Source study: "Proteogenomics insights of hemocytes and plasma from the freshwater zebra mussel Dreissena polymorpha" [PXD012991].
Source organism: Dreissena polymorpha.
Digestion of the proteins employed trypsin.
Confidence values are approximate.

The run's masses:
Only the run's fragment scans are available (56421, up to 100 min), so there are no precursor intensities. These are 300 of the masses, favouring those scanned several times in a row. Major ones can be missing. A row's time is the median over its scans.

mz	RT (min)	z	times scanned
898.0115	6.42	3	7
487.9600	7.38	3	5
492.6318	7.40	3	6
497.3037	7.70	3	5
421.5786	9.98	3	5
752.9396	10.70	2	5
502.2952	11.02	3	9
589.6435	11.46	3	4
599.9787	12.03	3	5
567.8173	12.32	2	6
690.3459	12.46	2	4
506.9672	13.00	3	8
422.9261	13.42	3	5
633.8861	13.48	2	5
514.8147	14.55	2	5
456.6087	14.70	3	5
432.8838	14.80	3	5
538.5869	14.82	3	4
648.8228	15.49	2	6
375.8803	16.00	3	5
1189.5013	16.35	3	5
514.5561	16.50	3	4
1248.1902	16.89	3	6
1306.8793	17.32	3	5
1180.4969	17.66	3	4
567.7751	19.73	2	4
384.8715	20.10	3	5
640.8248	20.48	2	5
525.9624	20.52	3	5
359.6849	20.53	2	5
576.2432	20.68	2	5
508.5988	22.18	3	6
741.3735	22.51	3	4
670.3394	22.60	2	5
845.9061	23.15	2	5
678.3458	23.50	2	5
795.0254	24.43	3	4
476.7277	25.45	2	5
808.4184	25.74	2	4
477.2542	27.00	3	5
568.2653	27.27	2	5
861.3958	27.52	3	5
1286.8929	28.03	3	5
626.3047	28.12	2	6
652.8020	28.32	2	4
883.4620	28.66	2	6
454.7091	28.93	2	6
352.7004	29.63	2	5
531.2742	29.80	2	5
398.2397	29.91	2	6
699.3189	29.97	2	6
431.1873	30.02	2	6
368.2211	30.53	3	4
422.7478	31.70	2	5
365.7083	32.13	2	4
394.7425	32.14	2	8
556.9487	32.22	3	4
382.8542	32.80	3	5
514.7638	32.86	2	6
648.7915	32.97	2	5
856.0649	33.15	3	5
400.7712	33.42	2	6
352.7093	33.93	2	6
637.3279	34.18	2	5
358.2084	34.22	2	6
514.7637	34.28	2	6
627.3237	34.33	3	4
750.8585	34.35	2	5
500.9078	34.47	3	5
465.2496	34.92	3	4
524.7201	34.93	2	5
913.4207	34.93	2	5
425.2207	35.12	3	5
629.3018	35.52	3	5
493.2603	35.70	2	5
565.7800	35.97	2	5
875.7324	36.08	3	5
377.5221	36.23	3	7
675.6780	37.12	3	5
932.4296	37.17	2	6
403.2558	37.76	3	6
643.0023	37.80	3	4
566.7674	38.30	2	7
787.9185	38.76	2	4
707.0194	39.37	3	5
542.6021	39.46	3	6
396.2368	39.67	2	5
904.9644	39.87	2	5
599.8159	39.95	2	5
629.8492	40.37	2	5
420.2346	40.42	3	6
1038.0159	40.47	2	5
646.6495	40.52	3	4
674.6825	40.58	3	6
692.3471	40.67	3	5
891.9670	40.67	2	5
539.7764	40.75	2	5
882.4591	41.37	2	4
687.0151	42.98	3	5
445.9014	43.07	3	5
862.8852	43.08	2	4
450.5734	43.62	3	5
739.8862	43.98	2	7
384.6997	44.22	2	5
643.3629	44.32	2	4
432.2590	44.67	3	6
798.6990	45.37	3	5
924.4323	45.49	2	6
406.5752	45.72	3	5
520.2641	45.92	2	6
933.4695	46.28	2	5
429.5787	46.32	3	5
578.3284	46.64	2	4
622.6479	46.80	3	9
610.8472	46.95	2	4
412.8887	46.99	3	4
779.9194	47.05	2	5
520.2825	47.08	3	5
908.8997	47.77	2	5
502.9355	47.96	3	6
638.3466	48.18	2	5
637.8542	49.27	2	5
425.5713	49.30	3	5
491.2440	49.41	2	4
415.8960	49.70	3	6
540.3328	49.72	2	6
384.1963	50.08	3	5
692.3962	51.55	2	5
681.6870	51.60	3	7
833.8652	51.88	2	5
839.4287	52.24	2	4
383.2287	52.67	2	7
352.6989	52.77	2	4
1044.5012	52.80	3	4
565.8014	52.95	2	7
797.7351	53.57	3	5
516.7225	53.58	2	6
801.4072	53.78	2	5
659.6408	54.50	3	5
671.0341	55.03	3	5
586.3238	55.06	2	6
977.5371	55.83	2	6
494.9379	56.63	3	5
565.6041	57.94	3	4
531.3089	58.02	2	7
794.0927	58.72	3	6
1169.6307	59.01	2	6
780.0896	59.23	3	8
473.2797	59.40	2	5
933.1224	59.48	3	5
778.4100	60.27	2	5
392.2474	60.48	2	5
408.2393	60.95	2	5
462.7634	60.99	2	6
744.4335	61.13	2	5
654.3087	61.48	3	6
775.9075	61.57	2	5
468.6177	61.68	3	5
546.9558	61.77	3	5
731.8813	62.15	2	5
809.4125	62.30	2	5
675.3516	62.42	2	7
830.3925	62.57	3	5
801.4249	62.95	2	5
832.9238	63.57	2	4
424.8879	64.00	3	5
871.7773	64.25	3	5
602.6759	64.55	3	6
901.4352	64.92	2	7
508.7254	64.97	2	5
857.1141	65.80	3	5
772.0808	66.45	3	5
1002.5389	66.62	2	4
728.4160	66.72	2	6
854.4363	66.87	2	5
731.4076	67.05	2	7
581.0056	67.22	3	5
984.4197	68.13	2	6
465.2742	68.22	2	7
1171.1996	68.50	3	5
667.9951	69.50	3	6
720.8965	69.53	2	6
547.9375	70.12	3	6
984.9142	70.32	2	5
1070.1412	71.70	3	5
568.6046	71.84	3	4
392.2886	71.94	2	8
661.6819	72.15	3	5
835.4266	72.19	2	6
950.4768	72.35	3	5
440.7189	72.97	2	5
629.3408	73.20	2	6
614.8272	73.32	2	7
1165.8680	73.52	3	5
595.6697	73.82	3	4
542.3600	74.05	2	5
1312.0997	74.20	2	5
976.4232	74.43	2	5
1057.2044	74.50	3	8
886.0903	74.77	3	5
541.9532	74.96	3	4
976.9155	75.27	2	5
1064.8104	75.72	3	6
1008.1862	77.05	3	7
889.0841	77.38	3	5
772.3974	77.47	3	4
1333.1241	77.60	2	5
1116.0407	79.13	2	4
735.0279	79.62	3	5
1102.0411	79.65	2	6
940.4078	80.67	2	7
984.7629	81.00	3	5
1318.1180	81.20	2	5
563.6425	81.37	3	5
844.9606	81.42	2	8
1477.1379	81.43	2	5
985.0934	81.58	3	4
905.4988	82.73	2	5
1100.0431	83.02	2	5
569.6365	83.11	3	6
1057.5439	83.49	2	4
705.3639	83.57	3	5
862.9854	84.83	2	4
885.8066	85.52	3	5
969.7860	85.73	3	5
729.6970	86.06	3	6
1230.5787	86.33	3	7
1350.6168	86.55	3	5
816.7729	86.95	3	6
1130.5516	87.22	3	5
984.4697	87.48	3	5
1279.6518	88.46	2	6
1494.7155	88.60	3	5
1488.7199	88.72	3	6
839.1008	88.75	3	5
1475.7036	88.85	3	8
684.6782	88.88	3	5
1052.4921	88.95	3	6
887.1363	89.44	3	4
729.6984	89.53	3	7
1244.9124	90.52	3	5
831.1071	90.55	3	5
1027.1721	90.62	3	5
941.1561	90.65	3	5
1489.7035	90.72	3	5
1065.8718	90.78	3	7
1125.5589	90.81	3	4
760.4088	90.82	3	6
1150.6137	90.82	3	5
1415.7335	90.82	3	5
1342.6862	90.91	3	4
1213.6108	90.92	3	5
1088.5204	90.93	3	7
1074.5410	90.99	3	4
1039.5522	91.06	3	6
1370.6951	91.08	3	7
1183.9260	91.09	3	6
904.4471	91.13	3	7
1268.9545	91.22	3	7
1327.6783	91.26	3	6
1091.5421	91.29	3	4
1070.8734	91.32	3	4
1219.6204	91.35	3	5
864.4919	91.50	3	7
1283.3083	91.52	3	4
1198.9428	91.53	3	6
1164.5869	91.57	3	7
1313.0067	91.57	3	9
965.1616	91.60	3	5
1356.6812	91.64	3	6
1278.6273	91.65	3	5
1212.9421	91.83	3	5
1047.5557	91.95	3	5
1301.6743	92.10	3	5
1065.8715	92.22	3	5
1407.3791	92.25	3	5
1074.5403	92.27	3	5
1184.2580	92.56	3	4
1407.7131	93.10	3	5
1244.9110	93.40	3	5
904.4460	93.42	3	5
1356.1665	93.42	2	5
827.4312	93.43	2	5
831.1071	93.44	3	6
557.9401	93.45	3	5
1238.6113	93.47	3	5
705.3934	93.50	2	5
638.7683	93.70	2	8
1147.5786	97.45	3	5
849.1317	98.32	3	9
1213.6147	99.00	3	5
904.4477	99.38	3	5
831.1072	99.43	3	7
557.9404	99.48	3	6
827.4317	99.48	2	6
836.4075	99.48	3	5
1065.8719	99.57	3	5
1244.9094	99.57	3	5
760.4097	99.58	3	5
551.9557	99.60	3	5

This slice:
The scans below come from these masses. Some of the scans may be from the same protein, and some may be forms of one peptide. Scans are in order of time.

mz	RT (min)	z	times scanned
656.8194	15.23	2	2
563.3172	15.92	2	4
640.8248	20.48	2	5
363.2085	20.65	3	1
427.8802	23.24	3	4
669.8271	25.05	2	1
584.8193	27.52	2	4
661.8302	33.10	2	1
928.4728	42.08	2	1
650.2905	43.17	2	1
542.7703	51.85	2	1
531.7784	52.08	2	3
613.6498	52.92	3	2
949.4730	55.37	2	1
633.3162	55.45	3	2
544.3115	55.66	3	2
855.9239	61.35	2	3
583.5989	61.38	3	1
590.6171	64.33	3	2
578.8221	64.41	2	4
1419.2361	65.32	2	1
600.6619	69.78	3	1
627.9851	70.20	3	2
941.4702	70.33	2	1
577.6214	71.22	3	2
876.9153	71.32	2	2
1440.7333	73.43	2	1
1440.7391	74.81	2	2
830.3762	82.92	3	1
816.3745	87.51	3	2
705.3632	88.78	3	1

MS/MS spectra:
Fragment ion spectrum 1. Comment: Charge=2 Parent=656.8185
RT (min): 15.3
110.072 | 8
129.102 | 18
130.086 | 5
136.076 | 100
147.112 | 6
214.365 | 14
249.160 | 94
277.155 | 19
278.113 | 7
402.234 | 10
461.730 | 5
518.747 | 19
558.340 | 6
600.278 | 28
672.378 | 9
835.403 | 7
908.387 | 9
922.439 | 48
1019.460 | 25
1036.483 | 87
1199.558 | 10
Peptide: LYNSM[Dioxidation]NRPGTK
Assignment confidence: fairly high, 90%
Peak assignments: 147.112 [y1], 402.234 [y4], 558.340 [y5], 672.378 [y6], 835.403 [y7], 922.439 [y8], 461.730 [y8++], 1036.483 [y9], 518.747 [y9++], 1199.558 [y10], 600.278 [y10++], 277.155 [b2], 129.102 [y1-H2O], 130.086 [y1-NH3], 1019.460 [y9-NH3], 249.160 [a2], 278.113 [int. YN], 136.076 [imm Y]

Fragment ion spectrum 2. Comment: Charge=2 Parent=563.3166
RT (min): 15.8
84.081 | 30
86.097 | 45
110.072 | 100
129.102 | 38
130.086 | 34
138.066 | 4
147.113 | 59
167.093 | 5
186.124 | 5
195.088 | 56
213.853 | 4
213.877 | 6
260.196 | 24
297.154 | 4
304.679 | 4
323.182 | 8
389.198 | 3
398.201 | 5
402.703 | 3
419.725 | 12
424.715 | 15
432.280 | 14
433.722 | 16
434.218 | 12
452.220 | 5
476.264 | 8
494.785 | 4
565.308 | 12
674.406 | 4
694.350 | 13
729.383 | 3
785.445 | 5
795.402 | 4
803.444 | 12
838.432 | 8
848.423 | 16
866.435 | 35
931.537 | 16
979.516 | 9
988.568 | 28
Peptide: HGKEIETAIK
Assignment confidence: high, 99%
Peak assignments: 147.113 [y1], 260.196 [y2], 432.280 [y4], 674.406 [y6], 803.444 [y7], 931.537 [y8], 988.568 [y9], 494.785 [y9++], 195.088 [b2], 323.182 [b3], 452.220 [b4], 565.308 [b5], 694.350 [b6], 795.402 [b7], 398.201 [b7++], 866.435 [b8], 433.722 [b8++], 979.516 [b9], 129.102 [y1-H2O], 130.086 [y1-NH3], 785.445 [y7-H2O], 434.218 [b4-H2O], 389.198 [b7-H2O++], 848.423 [b8-H2O], 424.715 [b8-H2O++], 167.093 [a2], 186.124 [int. GK], 84.081 [imm K-NH3], 86.097 [imm L/I], 110.072 [imm H]

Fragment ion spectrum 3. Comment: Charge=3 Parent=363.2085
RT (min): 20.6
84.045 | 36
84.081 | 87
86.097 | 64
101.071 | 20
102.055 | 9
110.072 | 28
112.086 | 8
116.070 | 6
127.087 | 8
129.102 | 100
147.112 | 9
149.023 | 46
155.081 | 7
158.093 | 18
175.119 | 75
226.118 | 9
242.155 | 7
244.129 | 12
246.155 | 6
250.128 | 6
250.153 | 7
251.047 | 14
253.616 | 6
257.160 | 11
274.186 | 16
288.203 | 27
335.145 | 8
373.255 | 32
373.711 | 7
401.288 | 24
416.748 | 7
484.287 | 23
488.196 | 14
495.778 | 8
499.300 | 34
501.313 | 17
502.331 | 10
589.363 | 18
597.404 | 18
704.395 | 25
Peptide: PGTKDSTLIR
Assignment confidence: high, 99%
Peak assignments: 175.119 [y1], 288.203 [y2], 401.288 [y3], 502.331 [y4], 589.363 [y5], 704.395 [y6], 416.748 [y7++], 495.778 [y9++], 155.081 [b2], 250.128 [b5++], 158.093 [y1-NH3], 127.087 [a2], 84.081 [imm K-NH3], 86.097 [imm L/I], 112.086 [imm R-NH3]

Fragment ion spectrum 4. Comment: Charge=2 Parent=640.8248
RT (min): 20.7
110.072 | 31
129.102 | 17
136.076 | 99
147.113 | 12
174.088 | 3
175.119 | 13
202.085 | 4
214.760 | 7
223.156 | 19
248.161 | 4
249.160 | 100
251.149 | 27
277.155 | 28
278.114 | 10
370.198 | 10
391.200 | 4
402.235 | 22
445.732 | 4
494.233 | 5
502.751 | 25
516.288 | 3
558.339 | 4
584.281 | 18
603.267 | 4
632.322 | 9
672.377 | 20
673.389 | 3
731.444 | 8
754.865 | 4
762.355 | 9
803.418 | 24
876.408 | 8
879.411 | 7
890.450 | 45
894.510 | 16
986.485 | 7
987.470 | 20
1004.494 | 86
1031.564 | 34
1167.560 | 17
Relative to scan 1, the neutral mass is about 31.99 Da lighter. Shared peaks include scan 1's b2, y1, y4, y5 and y6. Shifted by that mass, divided by the ion's charge: that scan's y7 to 803.418, y8 to 890.450, y8++ to 445.732, y9 to 1004.494, y9++ to 502.751.
Peptide: LYNSMNRPGTK
Assignment confidence: high, 99%
Peak assignments: 147.113 [y1], 248.161 [y2], 402.235 [y4], 558.339 [y5], 672.377 [y6], 803.418 [y7], 890.450 [y8], 445.732 [y8++], 1004.494 [y9], 502.751 [y9++], 1167.560 [y10], 584.281 [y10++], 277.155 [b2], 391.200 [b3], 879.411 [b7], 129.102 [y1-H2O], 986.485 [y9-H2O], 987.470 [y9-NH3], 494.233 [y9-NH3++], 249.160 [a2], 632.322 [precursor-NH3++], 278.114 [int. YN], 136.076 [imm Y]

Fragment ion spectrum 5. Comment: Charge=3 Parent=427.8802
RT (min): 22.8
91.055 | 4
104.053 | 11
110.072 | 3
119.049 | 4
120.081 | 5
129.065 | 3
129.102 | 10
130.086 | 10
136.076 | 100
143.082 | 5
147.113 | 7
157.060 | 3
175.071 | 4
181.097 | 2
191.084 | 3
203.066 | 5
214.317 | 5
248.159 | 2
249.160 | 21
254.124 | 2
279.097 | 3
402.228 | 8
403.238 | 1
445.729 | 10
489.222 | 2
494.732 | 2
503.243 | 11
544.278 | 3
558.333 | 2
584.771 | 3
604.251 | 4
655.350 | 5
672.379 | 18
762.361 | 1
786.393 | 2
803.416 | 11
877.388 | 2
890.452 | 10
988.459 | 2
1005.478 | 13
Against scan 4, this peptide measures about 0.98 Da heavier. Recurring here: that scan's y1, y2, y4, y5, y6, y7, y8 and y8++. Moved by the same mass, divided by the ion's charge: that scan's y9 to 1005.478, y9++ to 503.243, y10++ to 584.771.
Peptide: LYN[Deamidated]SMNRPGTK
Assignment confidence: high, 99%
Peak assignments: 147.113 [y1], 248.159 [y2], 402.228 [y4], 558.333 [y5], 672.379 [y6], 803.416 [y7], 890.452 [y8], 445.729 [y8++], 1005.478 [y9], 503.243 [y9++], 584.771 [y10++], 489.222 [b8++], 129.102 [y1-H2O], 130.086 [y1-NH3], 655.350 [y6-NH3], 786.393 [y7-NH3], 988.459 [y9-NH3], 494.732 [y9-NH3++], 249.160 [a2], 175.071 [int. N[Deamidated]S-CO], 203.066 [int. N[Deamidated]S], 279.097 [int. YN[Deamidated]], 104.053 [imm M], 136.076 [imm Y]

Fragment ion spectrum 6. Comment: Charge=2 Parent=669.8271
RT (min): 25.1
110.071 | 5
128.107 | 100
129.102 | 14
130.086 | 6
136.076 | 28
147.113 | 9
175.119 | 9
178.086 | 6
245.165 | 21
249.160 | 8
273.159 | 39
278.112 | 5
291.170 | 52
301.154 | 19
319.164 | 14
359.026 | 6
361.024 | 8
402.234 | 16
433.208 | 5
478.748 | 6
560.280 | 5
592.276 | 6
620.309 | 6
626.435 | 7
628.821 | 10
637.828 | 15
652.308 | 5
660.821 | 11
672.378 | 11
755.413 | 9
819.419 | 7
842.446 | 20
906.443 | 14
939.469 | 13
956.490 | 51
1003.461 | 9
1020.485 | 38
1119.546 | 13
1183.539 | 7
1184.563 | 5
Relative to scan 4, the neutral mass is about 58.00 Da heavier. Shared peaks include scan 4's y1, y4 and y6.
Peptide: [Acetyl]-LYNSM[Oxidation]NRPGTK
Assignment confidence: medium, 80%
Peak assignments: 147.113 [y1], 402.234 [y4], 672.378 [y6], 819.419 [y7], 906.443 [y8], 1020.485 [y9], 1183.539 [y10], 592.276 [y10++], 319.164 [b2], 433.208 [b3], 129.102 [y1-H2O], 130.086 [y1-NH3], 755.413 [y7-CH4SO], 842.446 [y8-CH4SO], 956.490 [y9-CH4SO], 1003.461 [y9-NH3], 1119.546 [y10-CH4SO], 560.280 [y10-CH4SO++], 301.154 [b2-H2O], 128.107 [a1], 291.170 [a2], 637.828 [precursor-CH4SO++], 660.821 [precursor-H2O++], 278.112 [int. YN], 136.076 [imm Y]

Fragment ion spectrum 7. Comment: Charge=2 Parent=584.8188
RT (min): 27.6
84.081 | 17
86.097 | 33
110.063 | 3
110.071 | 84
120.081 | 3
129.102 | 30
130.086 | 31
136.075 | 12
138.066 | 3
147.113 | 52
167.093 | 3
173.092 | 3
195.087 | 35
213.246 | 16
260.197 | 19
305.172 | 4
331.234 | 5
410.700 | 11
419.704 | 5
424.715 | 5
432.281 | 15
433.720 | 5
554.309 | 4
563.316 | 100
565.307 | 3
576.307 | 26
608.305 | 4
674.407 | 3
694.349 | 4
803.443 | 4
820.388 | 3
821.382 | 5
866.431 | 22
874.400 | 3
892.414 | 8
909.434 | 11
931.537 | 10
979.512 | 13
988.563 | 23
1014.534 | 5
Compared with scan 2, the neutral mass is about 43.00 Da heavier. Recurring here: that scan's b2, y1, y2, y4, y6 and y7. Moved by the same mass, divided by the ion's charge: that scan's b5 to 608.305, b7++ to 419.704, b8 to 909.434.
Peptide: HGK[Carbamyl]EIETAIK
Assignment confidence: low, 60%
Alternatives: [Carbamyl]-HGKEIETAIK (very low, 30%)
The site of the modification is ambiguous.
Peak assignments (first sequence): 147.113 [y1], 260.197 [y2], 331.234 [y3], 432.281 [y4], 674.407 [y6], 803.443 [y7], 195.087 [b2], 608.305 [b5], 419.704 [b7++], 909.434 [b8], 129.102 [y1-H2O], 130.086 [y1-NH3], 1014.534 [y9-NH3], 820.388 [b7-H2O], 821.382 [b7-NH3], 410.700 [b7-H2O++], 892.414 [b8-NH3], 167.093 [a2], 576.307 [precursor-NH3++], 173.092 [int. TA], 84.081 [imm K-NH3], 86.097 [imm L/I], 110.071 [imm H]

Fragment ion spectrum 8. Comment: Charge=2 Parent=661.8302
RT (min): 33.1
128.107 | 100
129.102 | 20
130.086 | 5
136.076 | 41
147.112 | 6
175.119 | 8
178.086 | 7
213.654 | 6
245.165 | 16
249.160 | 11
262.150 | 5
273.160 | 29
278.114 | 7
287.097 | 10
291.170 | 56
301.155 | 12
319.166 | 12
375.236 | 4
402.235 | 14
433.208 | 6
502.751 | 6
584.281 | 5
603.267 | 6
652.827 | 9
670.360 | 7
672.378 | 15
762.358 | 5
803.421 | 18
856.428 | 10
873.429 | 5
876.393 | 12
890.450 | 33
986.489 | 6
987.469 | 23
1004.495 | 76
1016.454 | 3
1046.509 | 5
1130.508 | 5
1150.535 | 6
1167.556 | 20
Against scan 4, the neutral mass is about 42.01 Da heavier. Shared peaks include that scan's y4, y6, y7, y8, y9, y9++, y10 and y10++. Shifted by that mass: scan 4's b2 to 319.166, b3 to 433.208.
Peptide: [Acetyl]-LYNSMNRPGTK
Assignment confidence: medium, 65%
Peak assignments: 147.112 [y1], 402.235 [y4], 672.378 [y6], 803.421 [y7], 890.450 [y8], 1004.495 [y9], 502.751 [y9++], 1167.556 [y10], 584.281 [y10++], 319.166 [b2], 433.208 [b3], 129.102 [y1-H2O], 130.086 [y1-NH3], 873.429 [y8-NH3], 986.489 [y9-H2O], 987.469 [y9-NH3], 1150.535 [y10-NH3], 301.155 [b2-H2O], 128.107 [a1], 291.170 [a2], 652.827 [precursor-H2O++], 278.114 [int. YN], 136.076 [imm Y]

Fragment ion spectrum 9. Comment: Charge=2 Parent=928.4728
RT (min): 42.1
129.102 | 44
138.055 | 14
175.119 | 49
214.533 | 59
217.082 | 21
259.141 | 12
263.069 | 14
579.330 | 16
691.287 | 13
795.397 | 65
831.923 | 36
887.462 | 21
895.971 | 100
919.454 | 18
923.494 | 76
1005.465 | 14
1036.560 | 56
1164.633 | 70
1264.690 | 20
Peptide: SEIDM[Oxidation]VQIKSEFERK via the M+1 peak
Assignment confidence: fairly high, 90%
Peak assignments: 579.330 [y4], 795.397 [y6], 923.494 [y7], 1164.633 [y9], 217.082 [b2], 691.287 [b6], 129.102 [y1-H2O], 895.971 [precursor-CH4SO++], 919.454 [precursor-NH3++], 263.069 [int. DM[Oxidation]]

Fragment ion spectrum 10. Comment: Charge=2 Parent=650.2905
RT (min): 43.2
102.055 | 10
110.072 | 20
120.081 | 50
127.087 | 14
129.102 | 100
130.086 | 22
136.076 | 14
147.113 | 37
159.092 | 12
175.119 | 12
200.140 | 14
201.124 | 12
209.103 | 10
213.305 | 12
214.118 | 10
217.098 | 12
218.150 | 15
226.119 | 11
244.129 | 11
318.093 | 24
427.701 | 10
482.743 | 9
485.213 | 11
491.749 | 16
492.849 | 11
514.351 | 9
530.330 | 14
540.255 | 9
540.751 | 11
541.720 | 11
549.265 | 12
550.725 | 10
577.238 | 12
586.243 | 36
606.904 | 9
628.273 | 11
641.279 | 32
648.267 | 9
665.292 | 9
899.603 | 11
Peptide: SDDVTVDAGLAAK with a calcium ion in place of two protons (+37.947 Da) (unlocalised)
Assignment confidence: low, 40%
Peak assignments: 147.113 [y1], 218.150 [y2], 530.330 [y6], 491.749 [y10++], 549.265 [y11++], 318.093 [b3], 129.102 [y1-H2O], 130.086 [y1-NH3], 200.140 [y2-H2O], 201.124 [y2-NH3], 665.292 [y7-H2O], 482.743 [y10-H2O++], 540.255 [y11-H2O++], 540.751 [y11-NH3++]

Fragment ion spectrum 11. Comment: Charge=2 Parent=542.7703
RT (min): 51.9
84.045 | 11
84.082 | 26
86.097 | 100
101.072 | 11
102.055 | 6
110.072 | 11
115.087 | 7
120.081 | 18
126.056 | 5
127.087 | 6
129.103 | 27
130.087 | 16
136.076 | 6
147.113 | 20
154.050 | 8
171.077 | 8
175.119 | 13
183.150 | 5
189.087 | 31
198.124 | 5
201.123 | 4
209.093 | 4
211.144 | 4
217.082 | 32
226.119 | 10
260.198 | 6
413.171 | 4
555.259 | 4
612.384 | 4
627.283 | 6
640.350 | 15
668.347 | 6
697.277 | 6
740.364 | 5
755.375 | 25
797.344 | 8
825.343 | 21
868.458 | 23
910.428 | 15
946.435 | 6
Peptide: SEIDMVQIK and a sodium ion in place of a proton (+21.982 Da), position not fixed by the fragments
Assignment confidence: fairly high, 90%
Peak assignments: 147.113 [y1], 260.198 [y2], 755.375 [y6], 868.458 [y7], 217.082 [b2], 825.343 [b7], 129.103 [y1-H2O], 130.087 [y1-NH3], 189.087 [a2], 797.344 [a7], 84.045 [imm E-H2O], 84.082 [imm K-NH3], 86.097 [imm L/I], 101.072 [imm Q], 102.055 [imm E]

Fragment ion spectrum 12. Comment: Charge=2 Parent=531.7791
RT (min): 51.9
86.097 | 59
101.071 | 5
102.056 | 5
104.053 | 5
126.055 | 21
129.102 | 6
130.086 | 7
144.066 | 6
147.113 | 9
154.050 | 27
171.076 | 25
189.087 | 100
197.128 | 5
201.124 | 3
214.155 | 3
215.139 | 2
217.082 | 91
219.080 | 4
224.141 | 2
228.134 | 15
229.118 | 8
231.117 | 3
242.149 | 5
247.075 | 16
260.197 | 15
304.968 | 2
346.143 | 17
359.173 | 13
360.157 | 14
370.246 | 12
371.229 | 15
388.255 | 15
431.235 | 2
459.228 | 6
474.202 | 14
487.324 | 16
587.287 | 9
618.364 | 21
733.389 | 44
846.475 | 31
Compared with scan 11, this peptide measures about 21.98 Da lighter. Shared peaks include that scan's b2, y1 and y2. Moved by the same mass: scan 11's y6 to 733.389, y7 to 846.475.
Peptide: SEIDMVQIK
Assignment confidence: high, 99%
Peak assignments: 147.113 [y1], 260.197 [y2], 388.255 [y3], 487.324 [y4], 618.364 [y5], 733.389 [y6], 846.475 [y7], 217.082 [b2], 129.102 [y1-H2O], 130.086 [y1-NH3], 370.246 [y3-H2O], 371.229 [y3-NH3], 189.087 [a2], 201.124 [int. ID-CO], 214.155 [int. QI-CO], 219.080 [int. DM-CO], 228.134 [int. VQ], 229.118 [int. ID], 231.117 [int. MV], 242.149 [int. QI], 247.075 [int. DM], 346.143 [int. DMV], 359.173 [int. MVQ], 360.157 [int. IDM], 459.228 [int. IDMV], 474.202 [int. DMVQ], 86.097 [imm L/I], 101.071 [imm Q], 102.056 [imm E], 104.053 [imm M]

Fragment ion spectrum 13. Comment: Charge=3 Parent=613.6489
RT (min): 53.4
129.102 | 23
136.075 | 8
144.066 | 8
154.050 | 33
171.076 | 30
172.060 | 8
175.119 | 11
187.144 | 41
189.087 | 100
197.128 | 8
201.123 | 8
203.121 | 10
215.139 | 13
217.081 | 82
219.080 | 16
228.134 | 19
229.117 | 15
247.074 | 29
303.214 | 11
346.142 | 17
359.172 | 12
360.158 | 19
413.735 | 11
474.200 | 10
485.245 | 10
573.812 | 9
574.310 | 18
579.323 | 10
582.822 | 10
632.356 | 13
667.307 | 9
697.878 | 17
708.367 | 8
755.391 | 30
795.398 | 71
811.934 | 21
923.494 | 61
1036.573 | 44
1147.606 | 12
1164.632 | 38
Relative to scan 12, the neutral mass is about 776.38 Da heavier. The peaks in common include scan 12's b2. Shifted by that mass: that scan's y1 to 923.494 (y7 here), y2 to 1036.573 (y8 here), y3 to 1164.632 (y9 here).
Peptide: SEIDMVQIKSEFERK
Assignment confidence: high, 99%
Peak assignments: 303.214 [y2], 579.323 [y4], 708.367 [y5], 795.398 [y6], 923.494 [y7], 1036.573 [y8], 1164.632 [y9], 582.822 [y9++], 632.356 [y10++], 697.878 [y11++], 755.391 [y12++], 811.934 [y13++], 217.081 [b2], 129.102 [y1-H2O], 1147.606 [y9-NH3], 573.812 [y9-H2O++], 574.310 [y9-NH3++], 189.087 [a2], 201.123 [int. ID-CO], 219.080 [int. DM-CO], 228.134 [int. VQ], 229.117 [int. ID], 247.074 [int. DM], 346.142 [int. DMV], 359.172 [int. MVQ], 360.158 [int. IDM], 474.200 [int. DMVQ]

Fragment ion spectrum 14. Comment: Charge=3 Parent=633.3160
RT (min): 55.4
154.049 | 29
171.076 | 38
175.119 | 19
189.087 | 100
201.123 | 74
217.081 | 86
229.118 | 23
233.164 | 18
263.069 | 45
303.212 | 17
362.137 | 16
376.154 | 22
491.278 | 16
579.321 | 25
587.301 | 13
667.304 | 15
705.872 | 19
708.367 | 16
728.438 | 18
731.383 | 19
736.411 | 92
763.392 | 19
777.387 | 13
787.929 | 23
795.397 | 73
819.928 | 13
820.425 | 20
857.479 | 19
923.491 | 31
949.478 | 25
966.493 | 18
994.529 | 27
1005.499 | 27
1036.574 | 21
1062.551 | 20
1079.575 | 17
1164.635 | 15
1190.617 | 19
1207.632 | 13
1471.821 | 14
Peptide: unidentified

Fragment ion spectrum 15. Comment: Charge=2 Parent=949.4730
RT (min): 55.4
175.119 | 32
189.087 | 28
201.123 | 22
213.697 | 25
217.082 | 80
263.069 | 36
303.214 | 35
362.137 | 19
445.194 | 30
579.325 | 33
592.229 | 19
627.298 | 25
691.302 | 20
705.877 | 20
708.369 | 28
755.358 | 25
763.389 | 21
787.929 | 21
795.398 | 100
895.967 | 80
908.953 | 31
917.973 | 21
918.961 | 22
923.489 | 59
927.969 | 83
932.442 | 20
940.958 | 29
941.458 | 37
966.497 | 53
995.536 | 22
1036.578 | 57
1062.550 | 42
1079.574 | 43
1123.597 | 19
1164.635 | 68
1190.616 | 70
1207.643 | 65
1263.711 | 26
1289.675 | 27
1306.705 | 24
Relative to scan 13, this peptide measures about 59.01 Da heavier. The peaks in common include scan 13's b2, y2, y4, y5 and y6.
Peptide: SEIDM[Oxidation]VQIK[Carbamyl]SEFERK
Assignment confidence: fairly high, 90%
Peak assignments: 303.214 [y2], 579.325 [y4], 708.369 [y5], 795.398 [y6], 966.497 [y7], 1079.574 [y8], 1207.643 [y9], 1306.705 [y10], 217.082 [b2], 445.194 [b4], 592.229 [b5], 691.302 [b6], 932.442 [b8], 1062.550 [y8-NH3], 1190.616 [y9-NH3], 1289.675 [y10-NH3], 627.298 [b6-CH4SO], 755.358 [b7-CH4SO], 189.087 [a2], 940.958 [precursor-NH3++], 263.069 [int. DM[Oxidation]], 362.137 [int. DM[Oxidation]V], 941.458 [precursor-NH3++ isotope]

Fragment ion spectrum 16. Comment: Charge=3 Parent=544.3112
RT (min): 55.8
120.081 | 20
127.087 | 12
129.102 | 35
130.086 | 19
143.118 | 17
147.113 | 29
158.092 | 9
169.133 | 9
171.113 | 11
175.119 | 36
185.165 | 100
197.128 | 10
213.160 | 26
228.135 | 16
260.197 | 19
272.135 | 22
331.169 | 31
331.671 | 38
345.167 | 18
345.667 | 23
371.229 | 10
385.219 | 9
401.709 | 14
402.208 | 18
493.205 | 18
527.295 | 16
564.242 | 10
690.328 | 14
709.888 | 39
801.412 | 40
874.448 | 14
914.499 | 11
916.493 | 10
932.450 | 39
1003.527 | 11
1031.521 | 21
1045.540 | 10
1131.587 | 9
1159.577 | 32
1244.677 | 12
Peptide: VIVTRSEIDMVQIK
Assignment confidence: low, 60%
Peak assignments: 147.113 [y1], 260.197 [y2], 709.888 [y12++], 213.160 [b2], 129.102 [y1-H2O], 130.086 [y1-NH3], 371.229 [y3-NH3], 1045.540 [y9-NH3], 185.165 [a2]

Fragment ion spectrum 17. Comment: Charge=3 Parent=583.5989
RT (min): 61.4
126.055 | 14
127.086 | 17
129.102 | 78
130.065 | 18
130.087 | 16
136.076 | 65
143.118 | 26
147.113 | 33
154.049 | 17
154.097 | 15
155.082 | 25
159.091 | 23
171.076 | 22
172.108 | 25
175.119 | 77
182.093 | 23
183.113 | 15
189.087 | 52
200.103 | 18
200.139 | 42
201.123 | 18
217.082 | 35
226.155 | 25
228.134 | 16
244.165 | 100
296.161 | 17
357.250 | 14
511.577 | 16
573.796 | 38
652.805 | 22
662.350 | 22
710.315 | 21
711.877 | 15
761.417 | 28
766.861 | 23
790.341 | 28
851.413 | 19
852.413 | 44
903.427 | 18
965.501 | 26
Peptide: SEIDMVQIKSEFER with a calcium ion in place of two protons (+37.947 Da) (unlocalised)
Assignment confidence: very low, 35%
Alternatives: ESISRQM[Oxidation]FDDFTEK (very low, 5%)
The fragments do not clearly separate these candidates.
Peak assignments (first sequence): 175.119 [y1], 710.315 [y11++], 766.861 [y12++], 511.577 [y12+++], 217.082 [b2], 189.087 [a2]

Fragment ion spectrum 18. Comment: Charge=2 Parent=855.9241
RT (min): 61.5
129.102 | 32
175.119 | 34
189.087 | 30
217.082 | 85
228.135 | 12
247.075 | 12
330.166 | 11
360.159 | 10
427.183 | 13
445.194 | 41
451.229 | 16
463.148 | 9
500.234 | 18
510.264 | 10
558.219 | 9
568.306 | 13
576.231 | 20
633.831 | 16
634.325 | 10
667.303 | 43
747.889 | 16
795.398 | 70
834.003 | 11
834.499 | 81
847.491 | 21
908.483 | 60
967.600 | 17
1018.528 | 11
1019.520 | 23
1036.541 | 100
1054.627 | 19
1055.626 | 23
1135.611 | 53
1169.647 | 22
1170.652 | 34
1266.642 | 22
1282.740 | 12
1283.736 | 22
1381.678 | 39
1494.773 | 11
Against scan 13, this peptide measures about 128.09 Da lighter. Shared peaks include that scan's b2. Shifted by that mass: that scan's y2 to 175.119 (y1 here), y4 to 451.229 (y3 here), y6 to 667.303 (y5 here), y7 to 795.398 (y6 here), y8 to 908.483 (y7 here).
Peptide: SEIDMVQIKSEFER
Assignment confidence: high, 99%
Peak assignments: 175.119 [y1], 451.229 [y3], 667.303 [y5], 795.398 [y6], 908.483 [y7], 1036.541 [y8], 1135.611 [y9], 568.306 [y9++], 1266.642 [y10], 633.831 [y10++], 1381.678 [y11], 1494.773 [y12], 747.889 [y12++], 217.082 [b2], 330.166 [b3], 445.194 [b4], 576.231 [b5], 1018.528 [y8-H2O], 1019.520 [y8-NH3], 510.264 [y8-NH3++], 427.183 [b4-H2O], 558.219 [b5-H2O], 189.087 [a2], 228.135 [int. VQ], 247.075 [int. DM], 360.159 [int. IDM]

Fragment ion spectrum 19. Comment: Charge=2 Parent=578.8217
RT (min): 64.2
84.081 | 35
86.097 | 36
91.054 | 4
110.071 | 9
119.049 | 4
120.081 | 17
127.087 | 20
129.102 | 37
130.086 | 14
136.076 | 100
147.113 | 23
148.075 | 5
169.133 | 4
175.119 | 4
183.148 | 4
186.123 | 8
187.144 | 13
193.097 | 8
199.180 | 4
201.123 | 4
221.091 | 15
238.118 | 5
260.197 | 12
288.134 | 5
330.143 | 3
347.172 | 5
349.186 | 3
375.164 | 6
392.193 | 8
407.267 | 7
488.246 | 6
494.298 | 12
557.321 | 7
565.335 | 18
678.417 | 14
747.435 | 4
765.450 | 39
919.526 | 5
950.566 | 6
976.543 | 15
Peptide: YGK[Carbamyl]SLASFIK
Assignment confidence: fairly high, 85%
Peak assignments: 147.113 [y1], 260.197 [y2], 407.267 [y3], 494.298 [y4], 565.335 [y5], 678.417 [y6], 765.450 [y7], 221.091 [b2], 392.193 [b3], 129.102 [y1-H2O], 130.086 [y1-NH3], 747.435 [y7-H2O], 919.526 [y8-NH3], 976.543 [y9-NH3], 375.164 [b3-NH3], 193.097 [a2], 201.123 [int. SL], 84.081 [imm K-NH3], 86.097 [imm L/I], 120.081 [imm F], 136.076 [imm Y]

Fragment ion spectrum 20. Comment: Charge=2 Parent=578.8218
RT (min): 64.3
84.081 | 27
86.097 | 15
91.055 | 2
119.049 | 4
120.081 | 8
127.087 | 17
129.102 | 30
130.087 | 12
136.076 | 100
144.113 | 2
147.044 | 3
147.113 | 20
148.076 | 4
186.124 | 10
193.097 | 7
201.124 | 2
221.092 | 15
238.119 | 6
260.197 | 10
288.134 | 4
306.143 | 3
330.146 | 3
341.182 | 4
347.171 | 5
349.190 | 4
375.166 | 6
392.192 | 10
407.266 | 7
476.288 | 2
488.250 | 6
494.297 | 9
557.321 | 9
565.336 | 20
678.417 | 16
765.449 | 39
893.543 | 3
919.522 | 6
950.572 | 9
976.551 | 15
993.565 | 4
Same precursor as scan 19 and at about the same time. Recurring here: that scan's b3, y1, y2, y3, y4, y5, y6 and y7.
Peptide: YGK[Carbamyl]SLASFIK
Assignment confidence: fairly high, 90%
Peak assignments: 147.113 [y1], 260.197 [y2], 407.266 [y3], 494.297 [y4], 565.336 [y5], 678.417 [y6], 765.449 [y7], 993.565 [y9], 221.092 [b2], 392.192 [b3], 129.102 [y1-H2O], 130.087 [y1-NH3], 476.288 [y4-H2O], 919.522 [y8-NH3], 976.551 [y9-NH3], 375.166 [b3-NH3], 193.097 [a2], 201.124 [int. SL], 288.134 [int. ASF-H2O], 306.143 [int. ASF], 84.081 [imm K-NH3], 86.097 [imm L/I], 120.081 [imm F], 136.076 [imm Y]

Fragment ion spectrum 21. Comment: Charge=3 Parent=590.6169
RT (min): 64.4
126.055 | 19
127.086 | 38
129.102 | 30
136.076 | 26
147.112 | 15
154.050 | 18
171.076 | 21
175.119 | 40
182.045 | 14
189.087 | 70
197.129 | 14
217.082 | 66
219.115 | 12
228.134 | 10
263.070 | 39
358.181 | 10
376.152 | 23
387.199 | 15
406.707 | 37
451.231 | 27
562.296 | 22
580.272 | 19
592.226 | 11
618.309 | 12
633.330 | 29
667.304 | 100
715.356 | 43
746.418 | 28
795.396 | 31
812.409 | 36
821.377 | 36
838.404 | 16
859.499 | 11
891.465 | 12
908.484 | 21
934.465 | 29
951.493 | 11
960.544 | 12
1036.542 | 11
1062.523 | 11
Relative to scan 15, the neutral mass is about 128.10 Da lighter. Recurring here: scan 15's b2 and b5. Moved by the same mass: that scan's y4 to 451.231 (y3 here), y5 to 580.272 (y4 here), y6 to 667.304 (y5 here), y7 to 838.404 (y6 here), y8 to 951.493 (y7 here).
Peptide: SEIDM[Oxidation]VQIK[Carbamyl]SEFER
Assignment confidence: fairly high, 90%
Peak assignments: 175.119 [y1], 451.231 [y3], 580.272 [y4], 667.304 [y5], 838.404 [y6], 951.493 [y7], 217.082 [b2], 592.226 [b5], 821.377 [y6-NH3], 934.465 [y7-NH3], 1062.523 [y8-NH3], 189.087 [a2], 228.134 [int. VQ], 263.070 [int. DM[Oxidation]], 376.152 [int. IDM[Oxidation]]

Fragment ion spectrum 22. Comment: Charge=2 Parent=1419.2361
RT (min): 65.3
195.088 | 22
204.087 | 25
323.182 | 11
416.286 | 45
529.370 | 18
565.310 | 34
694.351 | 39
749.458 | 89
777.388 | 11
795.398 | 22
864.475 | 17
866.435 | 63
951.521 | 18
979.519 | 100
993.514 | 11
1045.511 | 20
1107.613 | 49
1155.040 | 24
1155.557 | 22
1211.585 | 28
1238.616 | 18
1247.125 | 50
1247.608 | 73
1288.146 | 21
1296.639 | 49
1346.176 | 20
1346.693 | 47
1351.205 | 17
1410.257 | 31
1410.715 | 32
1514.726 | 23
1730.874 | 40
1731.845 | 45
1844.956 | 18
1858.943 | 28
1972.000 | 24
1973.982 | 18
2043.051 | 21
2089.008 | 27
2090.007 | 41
Relative to scan 2, the neutral mass is about 1711.84 Da heavier. The peaks in common include scan 2's b2, b3, b5, b6, b7, b8 and b9. Moved by the same mass: that scan's y1 to 1858.943 (y17 here), y2 to 1972.000 (y18 here).
Peptide: HGKEIETAIKSETSGYLEDGYLAVVK
Assignment confidence: high, 99%
Peak assignments: 416.286 [y4], 529.370 [y5], 749.458 [y7], 864.475 [y8], 993.514 [y9], 1730.874 [y16], 1858.943 [y17], 1972.000 [y18], 2043.051 [y19], 195.088 [b2], 323.182 [b3], 565.310 [b5], 694.351 [b6], 795.398 [b7], 866.435 [b8], 979.519 [b9], 1107.613 [b10], 1731.845 [b16], 1844.956 [b17], 1973.982 [b18], 2089.008 [b19], 1155.040 [b21++], 1211.585 [b22++], 1247.125 [b23++], 1296.639 [b24++], 1346.176 [b25++], 777.388 [b7-H2O], 1238.616 [b23-NH3++], 1288.146 [b24-NH3++], 951.521 [a9], 1410.715 [precursor-NH3++], 2090.007 [b19 isotope]

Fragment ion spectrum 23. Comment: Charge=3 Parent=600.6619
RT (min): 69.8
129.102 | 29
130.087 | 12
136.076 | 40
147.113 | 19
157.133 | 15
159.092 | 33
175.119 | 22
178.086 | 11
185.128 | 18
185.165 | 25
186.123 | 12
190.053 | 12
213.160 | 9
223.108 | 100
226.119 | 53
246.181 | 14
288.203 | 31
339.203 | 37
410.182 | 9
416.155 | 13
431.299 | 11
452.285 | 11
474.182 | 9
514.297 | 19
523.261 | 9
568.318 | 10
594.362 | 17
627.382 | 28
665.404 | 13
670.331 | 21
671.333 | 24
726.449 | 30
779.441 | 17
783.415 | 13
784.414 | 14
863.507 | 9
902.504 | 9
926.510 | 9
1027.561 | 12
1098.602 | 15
Peptide: SYPQLLATFNAYK[Carbamidomethyl]VK
Assignment confidence: fairly high, 90%
Peak assignments: 147.113 [y1], 246.181 [y2], 431.299 [y3], 594.362 [y4], 665.404 [y5], 779.441 [y6], 926.510 [y7], 1027.561 [y8], 1098.602 [y9], 129.102 [y1-H2O], 130.087 [y1-NH3], 223.108 [a2], 339.203 [int. PQL], 452.285 [int. PQLL], 136.076 [imm Y]

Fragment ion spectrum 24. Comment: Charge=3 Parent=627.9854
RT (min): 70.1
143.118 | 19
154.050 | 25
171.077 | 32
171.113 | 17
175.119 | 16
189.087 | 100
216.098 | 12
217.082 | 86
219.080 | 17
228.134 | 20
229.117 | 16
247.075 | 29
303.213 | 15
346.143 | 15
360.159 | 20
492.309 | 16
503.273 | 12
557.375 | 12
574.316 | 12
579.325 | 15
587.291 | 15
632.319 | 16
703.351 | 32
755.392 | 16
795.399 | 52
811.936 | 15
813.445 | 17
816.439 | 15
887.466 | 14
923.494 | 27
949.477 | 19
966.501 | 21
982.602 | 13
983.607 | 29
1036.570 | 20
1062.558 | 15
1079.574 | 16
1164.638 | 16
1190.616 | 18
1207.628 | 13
Peptide: unidentified

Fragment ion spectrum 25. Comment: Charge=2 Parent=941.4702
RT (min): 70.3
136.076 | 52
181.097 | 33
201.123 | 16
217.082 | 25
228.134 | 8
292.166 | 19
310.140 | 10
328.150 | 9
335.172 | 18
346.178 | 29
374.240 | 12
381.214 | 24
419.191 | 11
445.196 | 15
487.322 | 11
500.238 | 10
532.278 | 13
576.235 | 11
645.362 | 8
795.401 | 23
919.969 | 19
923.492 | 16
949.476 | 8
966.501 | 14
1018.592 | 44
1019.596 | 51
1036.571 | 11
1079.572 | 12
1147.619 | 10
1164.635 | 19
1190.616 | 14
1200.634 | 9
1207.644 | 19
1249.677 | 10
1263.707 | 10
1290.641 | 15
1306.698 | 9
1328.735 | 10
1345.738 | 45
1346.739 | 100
Against scan 15, this peptide measures about 16.01 Da lighter. The peaks in common include that scan's b2, b4, y6, y7 and y9. Moved by the same mass: scan 15's b5 to 576.235.
Peptide: SEIDMVQIK[Carbamyl]SEFERK
Assignment confidence: fairly high, 90%
Peak assignments: 795.401 [y6], 966.501 [y7], 1207.644 [y9], 217.082 [b2], 445.196 [b4], 576.235 [b5], 949.476 [y7-NH3], 1190.616 [y9-NH3]

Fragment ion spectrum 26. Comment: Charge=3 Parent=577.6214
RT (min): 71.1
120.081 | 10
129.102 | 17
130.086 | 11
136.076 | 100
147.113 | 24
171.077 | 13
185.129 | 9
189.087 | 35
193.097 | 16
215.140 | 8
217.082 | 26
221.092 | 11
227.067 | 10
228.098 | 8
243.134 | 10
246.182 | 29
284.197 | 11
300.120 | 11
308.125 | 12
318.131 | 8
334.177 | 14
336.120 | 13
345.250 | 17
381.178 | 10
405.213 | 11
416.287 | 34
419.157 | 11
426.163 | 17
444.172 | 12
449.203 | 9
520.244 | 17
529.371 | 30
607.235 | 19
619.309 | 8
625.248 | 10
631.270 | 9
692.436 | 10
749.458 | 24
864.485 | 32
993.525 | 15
Compared with scan 22, this peptide measures about 1106.62 Da lighter. Recurring here: that scan's y4, y5, y7, y8 and y9.
Peptide: SETSGYLEDGYLAVVK
Assignment confidence: high, 99%
Peak assignments: 147.113 [y1], 246.182 [y2], 345.250 [y3], 416.287 [y4], 529.371 [y5], 692.436 [y6], 749.458 [y7], 864.485 [y8], 993.525 [y9], 217.082 [b2], 318.131 [b3], 625.248 [b6], 129.102 [y1-H2O], 130.086 [y1-NH3], 300.120 [b3-H2O], 444.172 [b5-H2O], 607.235 [b6-H2O], 189.087 [a2], 185.129 [int. LA], 193.097 [int. GY-CO], 215.140 [int. LE-CO], 221.092 [int. GY], 243.134 [int. LE], 284.197 [int. LAV], 308.125 [int. SGY], 334.177 [int. GYL], 336.120 [int. DGY], 405.213 [int. GYLA], 449.203 [int. DGYL], 136.076 [imm Y]

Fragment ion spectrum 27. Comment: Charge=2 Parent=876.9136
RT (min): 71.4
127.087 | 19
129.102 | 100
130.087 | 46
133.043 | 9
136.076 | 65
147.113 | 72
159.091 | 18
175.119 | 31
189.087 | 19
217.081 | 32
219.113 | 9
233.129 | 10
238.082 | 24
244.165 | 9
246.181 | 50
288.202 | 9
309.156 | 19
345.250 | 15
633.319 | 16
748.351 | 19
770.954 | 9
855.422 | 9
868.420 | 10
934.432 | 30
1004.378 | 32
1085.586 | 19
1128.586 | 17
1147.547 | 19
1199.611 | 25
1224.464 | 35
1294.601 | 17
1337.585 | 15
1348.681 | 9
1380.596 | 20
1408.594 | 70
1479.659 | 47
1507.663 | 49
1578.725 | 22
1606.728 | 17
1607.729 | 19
Compared with scan 26, the neutral mass is about 21.97 Da heavier. Shared peaks include scan 26's b2, y1, y2 and y3.
Peptide: SETSGYLEDGYLAVVK and a sodium ion in place of a proton (+21.982 Da), position not fixed by the fragments
Assignment confidence: fairly high, 90%
Peak assignments: 147.113 [y1], 246.181 [y2], 345.250 [y3], 1128.586 [y10], 1348.681 [y12], 217.081 [b2], 1004.378 [b9], 1224.464 [b11], 1408.594 [b13], 1507.663 [b14], 1606.728 [b15], 129.102 [y1-H2O], 130.087 [y1-NH3], 189.087 [a2], 1380.596 [a13], 1479.659 [a14], 1578.725 [a15], 868.420 [precursor-NH3++], 136.076 [imm Y], 1607.729 [b15 isotope]

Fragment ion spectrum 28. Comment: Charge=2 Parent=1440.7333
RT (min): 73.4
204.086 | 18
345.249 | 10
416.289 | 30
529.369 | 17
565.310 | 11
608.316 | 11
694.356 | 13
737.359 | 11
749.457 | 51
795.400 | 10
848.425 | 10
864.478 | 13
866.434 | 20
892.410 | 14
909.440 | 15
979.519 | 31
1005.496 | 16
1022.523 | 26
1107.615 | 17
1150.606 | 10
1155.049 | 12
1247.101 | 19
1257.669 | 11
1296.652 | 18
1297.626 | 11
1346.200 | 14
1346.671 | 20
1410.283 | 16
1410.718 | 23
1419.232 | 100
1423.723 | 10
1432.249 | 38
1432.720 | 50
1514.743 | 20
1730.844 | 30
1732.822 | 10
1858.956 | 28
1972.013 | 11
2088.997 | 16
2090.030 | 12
Peptide: HGKEIETAIK[Carbamyl]SETSGYLEDGYLAVVK
Assignment confidence: very low, 30%
Alternatives: HGK[Carbamyl]EIETAIKSETSGYLEDGYLAVVK (very low, 10%)
The site of the modification is ambiguous.
Peak assignments (first sequence): 345.249 [y3], 416.289 [y4], 529.369 [y5], 749.457 [y7], 864.478 [y8], 1730.844 [y16], 565.310 [b5], 694.356 [b6], 795.400 [b7], 866.434 [b8], 979.519 [b9], 1150.606 [b10], 848.425 [b8-H2O]

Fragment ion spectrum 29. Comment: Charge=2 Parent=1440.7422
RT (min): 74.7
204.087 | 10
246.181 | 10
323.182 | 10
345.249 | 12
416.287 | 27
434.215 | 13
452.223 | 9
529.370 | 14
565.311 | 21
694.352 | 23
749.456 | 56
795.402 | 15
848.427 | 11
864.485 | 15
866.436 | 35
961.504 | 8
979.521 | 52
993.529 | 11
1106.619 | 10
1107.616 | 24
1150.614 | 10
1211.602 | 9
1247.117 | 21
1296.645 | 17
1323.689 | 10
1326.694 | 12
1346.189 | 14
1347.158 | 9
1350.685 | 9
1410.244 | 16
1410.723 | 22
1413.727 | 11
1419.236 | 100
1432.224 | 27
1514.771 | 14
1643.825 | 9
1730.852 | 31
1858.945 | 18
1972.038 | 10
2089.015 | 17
Relative to scan 22, this peptide measures about 43.01 Da heavier. Shared peaks include that scan's b8, b9, y4, y5, y7, y8, y9 and y16. Moved by the same mass: that scan's b10 to 1150.614.
Peptide: HGKEIETAIK[Carbamyl]SETSGYLEDGYLAVVK
Assignment confidence: fairly high, 90%
Peak assignments: 246.181 [y2], 345.249 [y3], 416.287 [y4], 529.370 [y5], 749.456 [y7], 864.485 [y8], 993.529 [y9], 1106.619 [y10], 1326.694 [y12], 1413.727 [y13], 1514.771 [y14], 1643.825 [y15], 1730.852 [y16], 323.182 [b3], 452.223 [b4], 565.311 [b5], 694.352 [b6], 795.402 [b7], 866.436 [b8], 979.521 [b9], 1150.614 [b10], 434.215 [b4-H2O], 848.427 [b8-H2O], 961.504 [b9-H2O], 1432.224 [precursor-NH3++]

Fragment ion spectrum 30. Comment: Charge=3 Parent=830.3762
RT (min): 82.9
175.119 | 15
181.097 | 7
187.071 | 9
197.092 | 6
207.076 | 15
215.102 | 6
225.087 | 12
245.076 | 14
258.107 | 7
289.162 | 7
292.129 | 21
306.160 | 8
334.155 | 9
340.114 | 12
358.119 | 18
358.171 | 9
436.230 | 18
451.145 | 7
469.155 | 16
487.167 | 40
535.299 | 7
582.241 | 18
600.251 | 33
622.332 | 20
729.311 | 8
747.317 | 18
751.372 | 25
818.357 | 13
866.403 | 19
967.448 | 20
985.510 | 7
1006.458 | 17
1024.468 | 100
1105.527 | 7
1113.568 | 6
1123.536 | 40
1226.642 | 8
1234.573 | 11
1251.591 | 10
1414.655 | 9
Peptide: [Acetyl]-EADELFAAGEYQVGTDESVFNR
Assignment confidence: fairly high, 85%
Peak assignments: 175.119 [y1], 289.162 [y2], 436.230 [y3], 535.299 [y4], 622.332 [y5], 751.372 [y6], 866.403 [y7], 967.448 [y8], 1024.468 [y9], 1123.536 [y10], 1251.591 [y11], 1414.655 [y12], 487.167 [b4], 600.251 [b5], 747.317 [b6], 818.357 [b7], 1006.458 [y9-H2O], 1105.527 [y10-H2O], 1234.573 [y11-NH3], 225.087 [b2-H2O], 340.114 [b3-H2O], 469.155 [b4-H2O], 582.241 [b5-H2O], 729.311 [b6-H2O], 215.102 [a2], 187.071 [int. AD], 245.076 [int. DE], 258.107 [int. AGE], 292.129 [int. YQ]

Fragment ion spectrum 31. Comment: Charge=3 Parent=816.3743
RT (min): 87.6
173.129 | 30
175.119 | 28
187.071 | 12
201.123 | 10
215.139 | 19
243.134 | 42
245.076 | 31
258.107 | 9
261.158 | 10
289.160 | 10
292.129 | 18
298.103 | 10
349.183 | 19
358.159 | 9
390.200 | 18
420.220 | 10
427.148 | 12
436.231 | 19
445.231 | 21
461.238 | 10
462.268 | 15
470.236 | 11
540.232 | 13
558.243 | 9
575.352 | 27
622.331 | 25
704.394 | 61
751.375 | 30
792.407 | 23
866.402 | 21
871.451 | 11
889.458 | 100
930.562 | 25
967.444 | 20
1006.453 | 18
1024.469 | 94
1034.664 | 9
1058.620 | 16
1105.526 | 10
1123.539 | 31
Compared with scan 30, this peptide measures about 42.01 Da lighter. Recurring here: that scan's y2, y3, y5, y6, y7, y8, y9 and y10. Moved by the same mass: scan 30's b5 to 558.243.
Peptide: EADELFAAGEYQVGTDESVFNR
Assignment confidence: fairly high, 90%
Peak assignments: 175.119 [y1], 289.160 [y2], 436.231 [y3], 622.331 [y5], 751.375 [y6], 866.402 [y7], 967.444 [y8], 1024.469 [y9], 1123.539 [y10], 558.243 [b5], 1006.453 [y9-H2O], 1105.526 [y10-H2O], 298.103 [b3-H2O], 427.148 [b4-H2O], 540.232 [b5-H2O], 258.107 [int. AGE], 358.159 [int. DEL], 390.200 [int. ELF], 461.238 [int. ELFA]

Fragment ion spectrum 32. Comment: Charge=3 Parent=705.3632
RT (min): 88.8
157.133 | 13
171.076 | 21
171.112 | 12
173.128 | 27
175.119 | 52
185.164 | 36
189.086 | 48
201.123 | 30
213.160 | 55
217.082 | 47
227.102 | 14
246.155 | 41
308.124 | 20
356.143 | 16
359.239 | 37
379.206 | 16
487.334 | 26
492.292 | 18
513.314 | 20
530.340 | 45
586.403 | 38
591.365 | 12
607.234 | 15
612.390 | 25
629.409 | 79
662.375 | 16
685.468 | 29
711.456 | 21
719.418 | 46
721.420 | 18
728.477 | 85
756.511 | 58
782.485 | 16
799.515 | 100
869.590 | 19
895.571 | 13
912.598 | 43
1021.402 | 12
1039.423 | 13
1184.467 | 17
Compared with scan 26, this peptide measures about 383.23 Da heavier. Shared peaks include scan 26's b2. Shifted by that mass: that scan's y1 to 530.340 (y4 here), y2 to 629.409 (y5 here), y3 to 728.477 (y6 here), y4 to 799.515 (y7 here), y5 to 912.598 (y8 here).
Peptide: SETSGYLEDGYLAVVK[Carbamyl]LAR
Assignment confidence: fairly high, 90%
Peak assignments: 175.119 [y1], 246.155 [y2], 359.239 [y3], 530.340 [y4], 629.409 [y5], 728.477 [y6], 799.515 [y7], 912.598 [y8], 217.082 [b2], 1039.423 [b10], 513.314 [y4-NH3], 711.456 [y6-NH3], 782.485 [y7-NH3], 895.571 [y8-NH3], 607.234 [b6-H2O], 1021.402 [b10-H2O], 1184.467 [b11-H2O], 189.086 [a2], 171.112 [int. AV], 308.124 [int. SGY]

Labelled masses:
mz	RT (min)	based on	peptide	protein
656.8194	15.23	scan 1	LYNSM[Dioxidation]NRPGTK	Annexin (A0A9D4R6A9)
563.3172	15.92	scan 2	HGKEIETAIK	Annexin (A0A9D4R6A9)
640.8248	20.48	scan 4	LYNSMNRPGTK	Annexin (A0A9D4R6A9)
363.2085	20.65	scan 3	PGTKDSTLIR	Annexin (A0A9D4R6A9)
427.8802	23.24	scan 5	LYN[Deamidated]SMNRPGTK	Annexin (A0A9D4R6A9)
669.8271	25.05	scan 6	[Acetyl]-LYNSM[Oxidation]NRPGTK (uncertain)	Annexin (A0A9D4R6A9), if the peptide is right
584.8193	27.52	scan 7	HGK[Carbamyl]EIETAIK (site uncertain)	Annexin (A0A9D4R6A9)
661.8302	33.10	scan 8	[Acetyl]-LYNSMNRPGTK (uncertain)	Annexin (A0A9D4R6A9), if the peptide is right
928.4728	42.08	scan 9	SEIDM[Oxidation]VQIKSEFERK via the M+1 peak	Annexin (A0A9D4R6A9)
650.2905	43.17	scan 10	SDDVTVDAGLAAK + a calcium ion in place of two protons (+37.947 Da) (site open) (only a guess)	Annexin (A0A9D4R6A9), if the peptide is right
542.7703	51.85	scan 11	SEIDMVQIK and a sodium ion in place of a proton (+21.982 Da), position not fixed by the fragments	Annexin (A0A9D4R6A9)
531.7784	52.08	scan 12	SEIDMVQIK	Annexin (A0A9D4R6A9)
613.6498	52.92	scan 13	SEIDMVQIKSEFERK	Annexin (A0A9D4R6A9)
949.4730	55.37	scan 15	SEIDM[Oxidation]VQIK[Carbamyl]SEFERK	Annexin (A0A9D4R6A9)
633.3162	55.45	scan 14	unknown	-
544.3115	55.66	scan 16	VIVTRSEIDMVQIK (uncertain)	Annexin (A0A9D4R6A9), if the peptide is right
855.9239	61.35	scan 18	SEIDMVQIKSEFER	Annexin (A0A9D4R6A9)
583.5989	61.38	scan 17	SEIDMVQIKSEFER with a calcium ion in place of two protons (+37.947 Da); the site is not settled (only a guess)	Annexin (A0A9D4R6A9), if the peptide is right
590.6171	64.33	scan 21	SEIDM[Oxidation]VQIK[Carbamyl]SEFER	Annexin (A0A9D4R6A9)
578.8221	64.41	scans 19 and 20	YGK[Carbamyl]SLASFIK	Annexin (A0A9D4R6A9)
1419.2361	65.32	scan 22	HGKEIETAIKSETSGYLEDGYLAVVK	Annexin (A0A9D4R6A9)
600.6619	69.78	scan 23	SYPQLLATFNAYK[Carbamidomethyl]VK	Annexin (A0A9D4R6A9)
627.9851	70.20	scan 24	unknown	-
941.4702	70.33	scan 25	SEIDMVQIK[Carbamyl]SEFERK	Annexin (A0A9D4R6A9)
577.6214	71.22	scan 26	SETSGYLEDGYLAVVK	Annexin (A0A9D4R6A9)
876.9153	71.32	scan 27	SETSGYLEDGYLAVVK and a sodium ion in place of a proton (+21.982 Da), position not fixed by the fragments	Annexin (A0A9D4R6A9)
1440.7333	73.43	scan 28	HGKEIETAIK[Carbamyl]SETSGYLEDGYLAVVK (only a guess)	Annexin (A0A9D4R6A9), if the peptide is right
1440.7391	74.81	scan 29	HGKEIETAIK[Carbamyl]SETSGYLEDGYLAVVK	Annexin (A0A9D4R6A9)
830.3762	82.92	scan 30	[Acetyl]-EADELFAAGEYQVGTDESVFNR	Annexin (A0A9D4R6A9)
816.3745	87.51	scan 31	EADELFAAGEYQVGTDESVFNR	Annexin (A0A9D4R6A9)
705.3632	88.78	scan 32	SETSGYLEDGYLAVVK[Carbamyl]LAR	Annexin (A0A9D4R6A9)

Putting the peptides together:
- Scans 1, 2, 3, 4, 5, 7, 9, 11, 12, 13, 15, 18, 19, 20, 21, 22, 23, 25, 26, 27, 29, 30, 31 and 32: 12 peptides of Annexin (DPMN_098065, A0A9D4R6A9). These scans cover residues 184-205, 211-254, 264-280 and 286-310 of its 328 residues. Scans 6, 8, 10, 16, 17 and 28 may belong here too.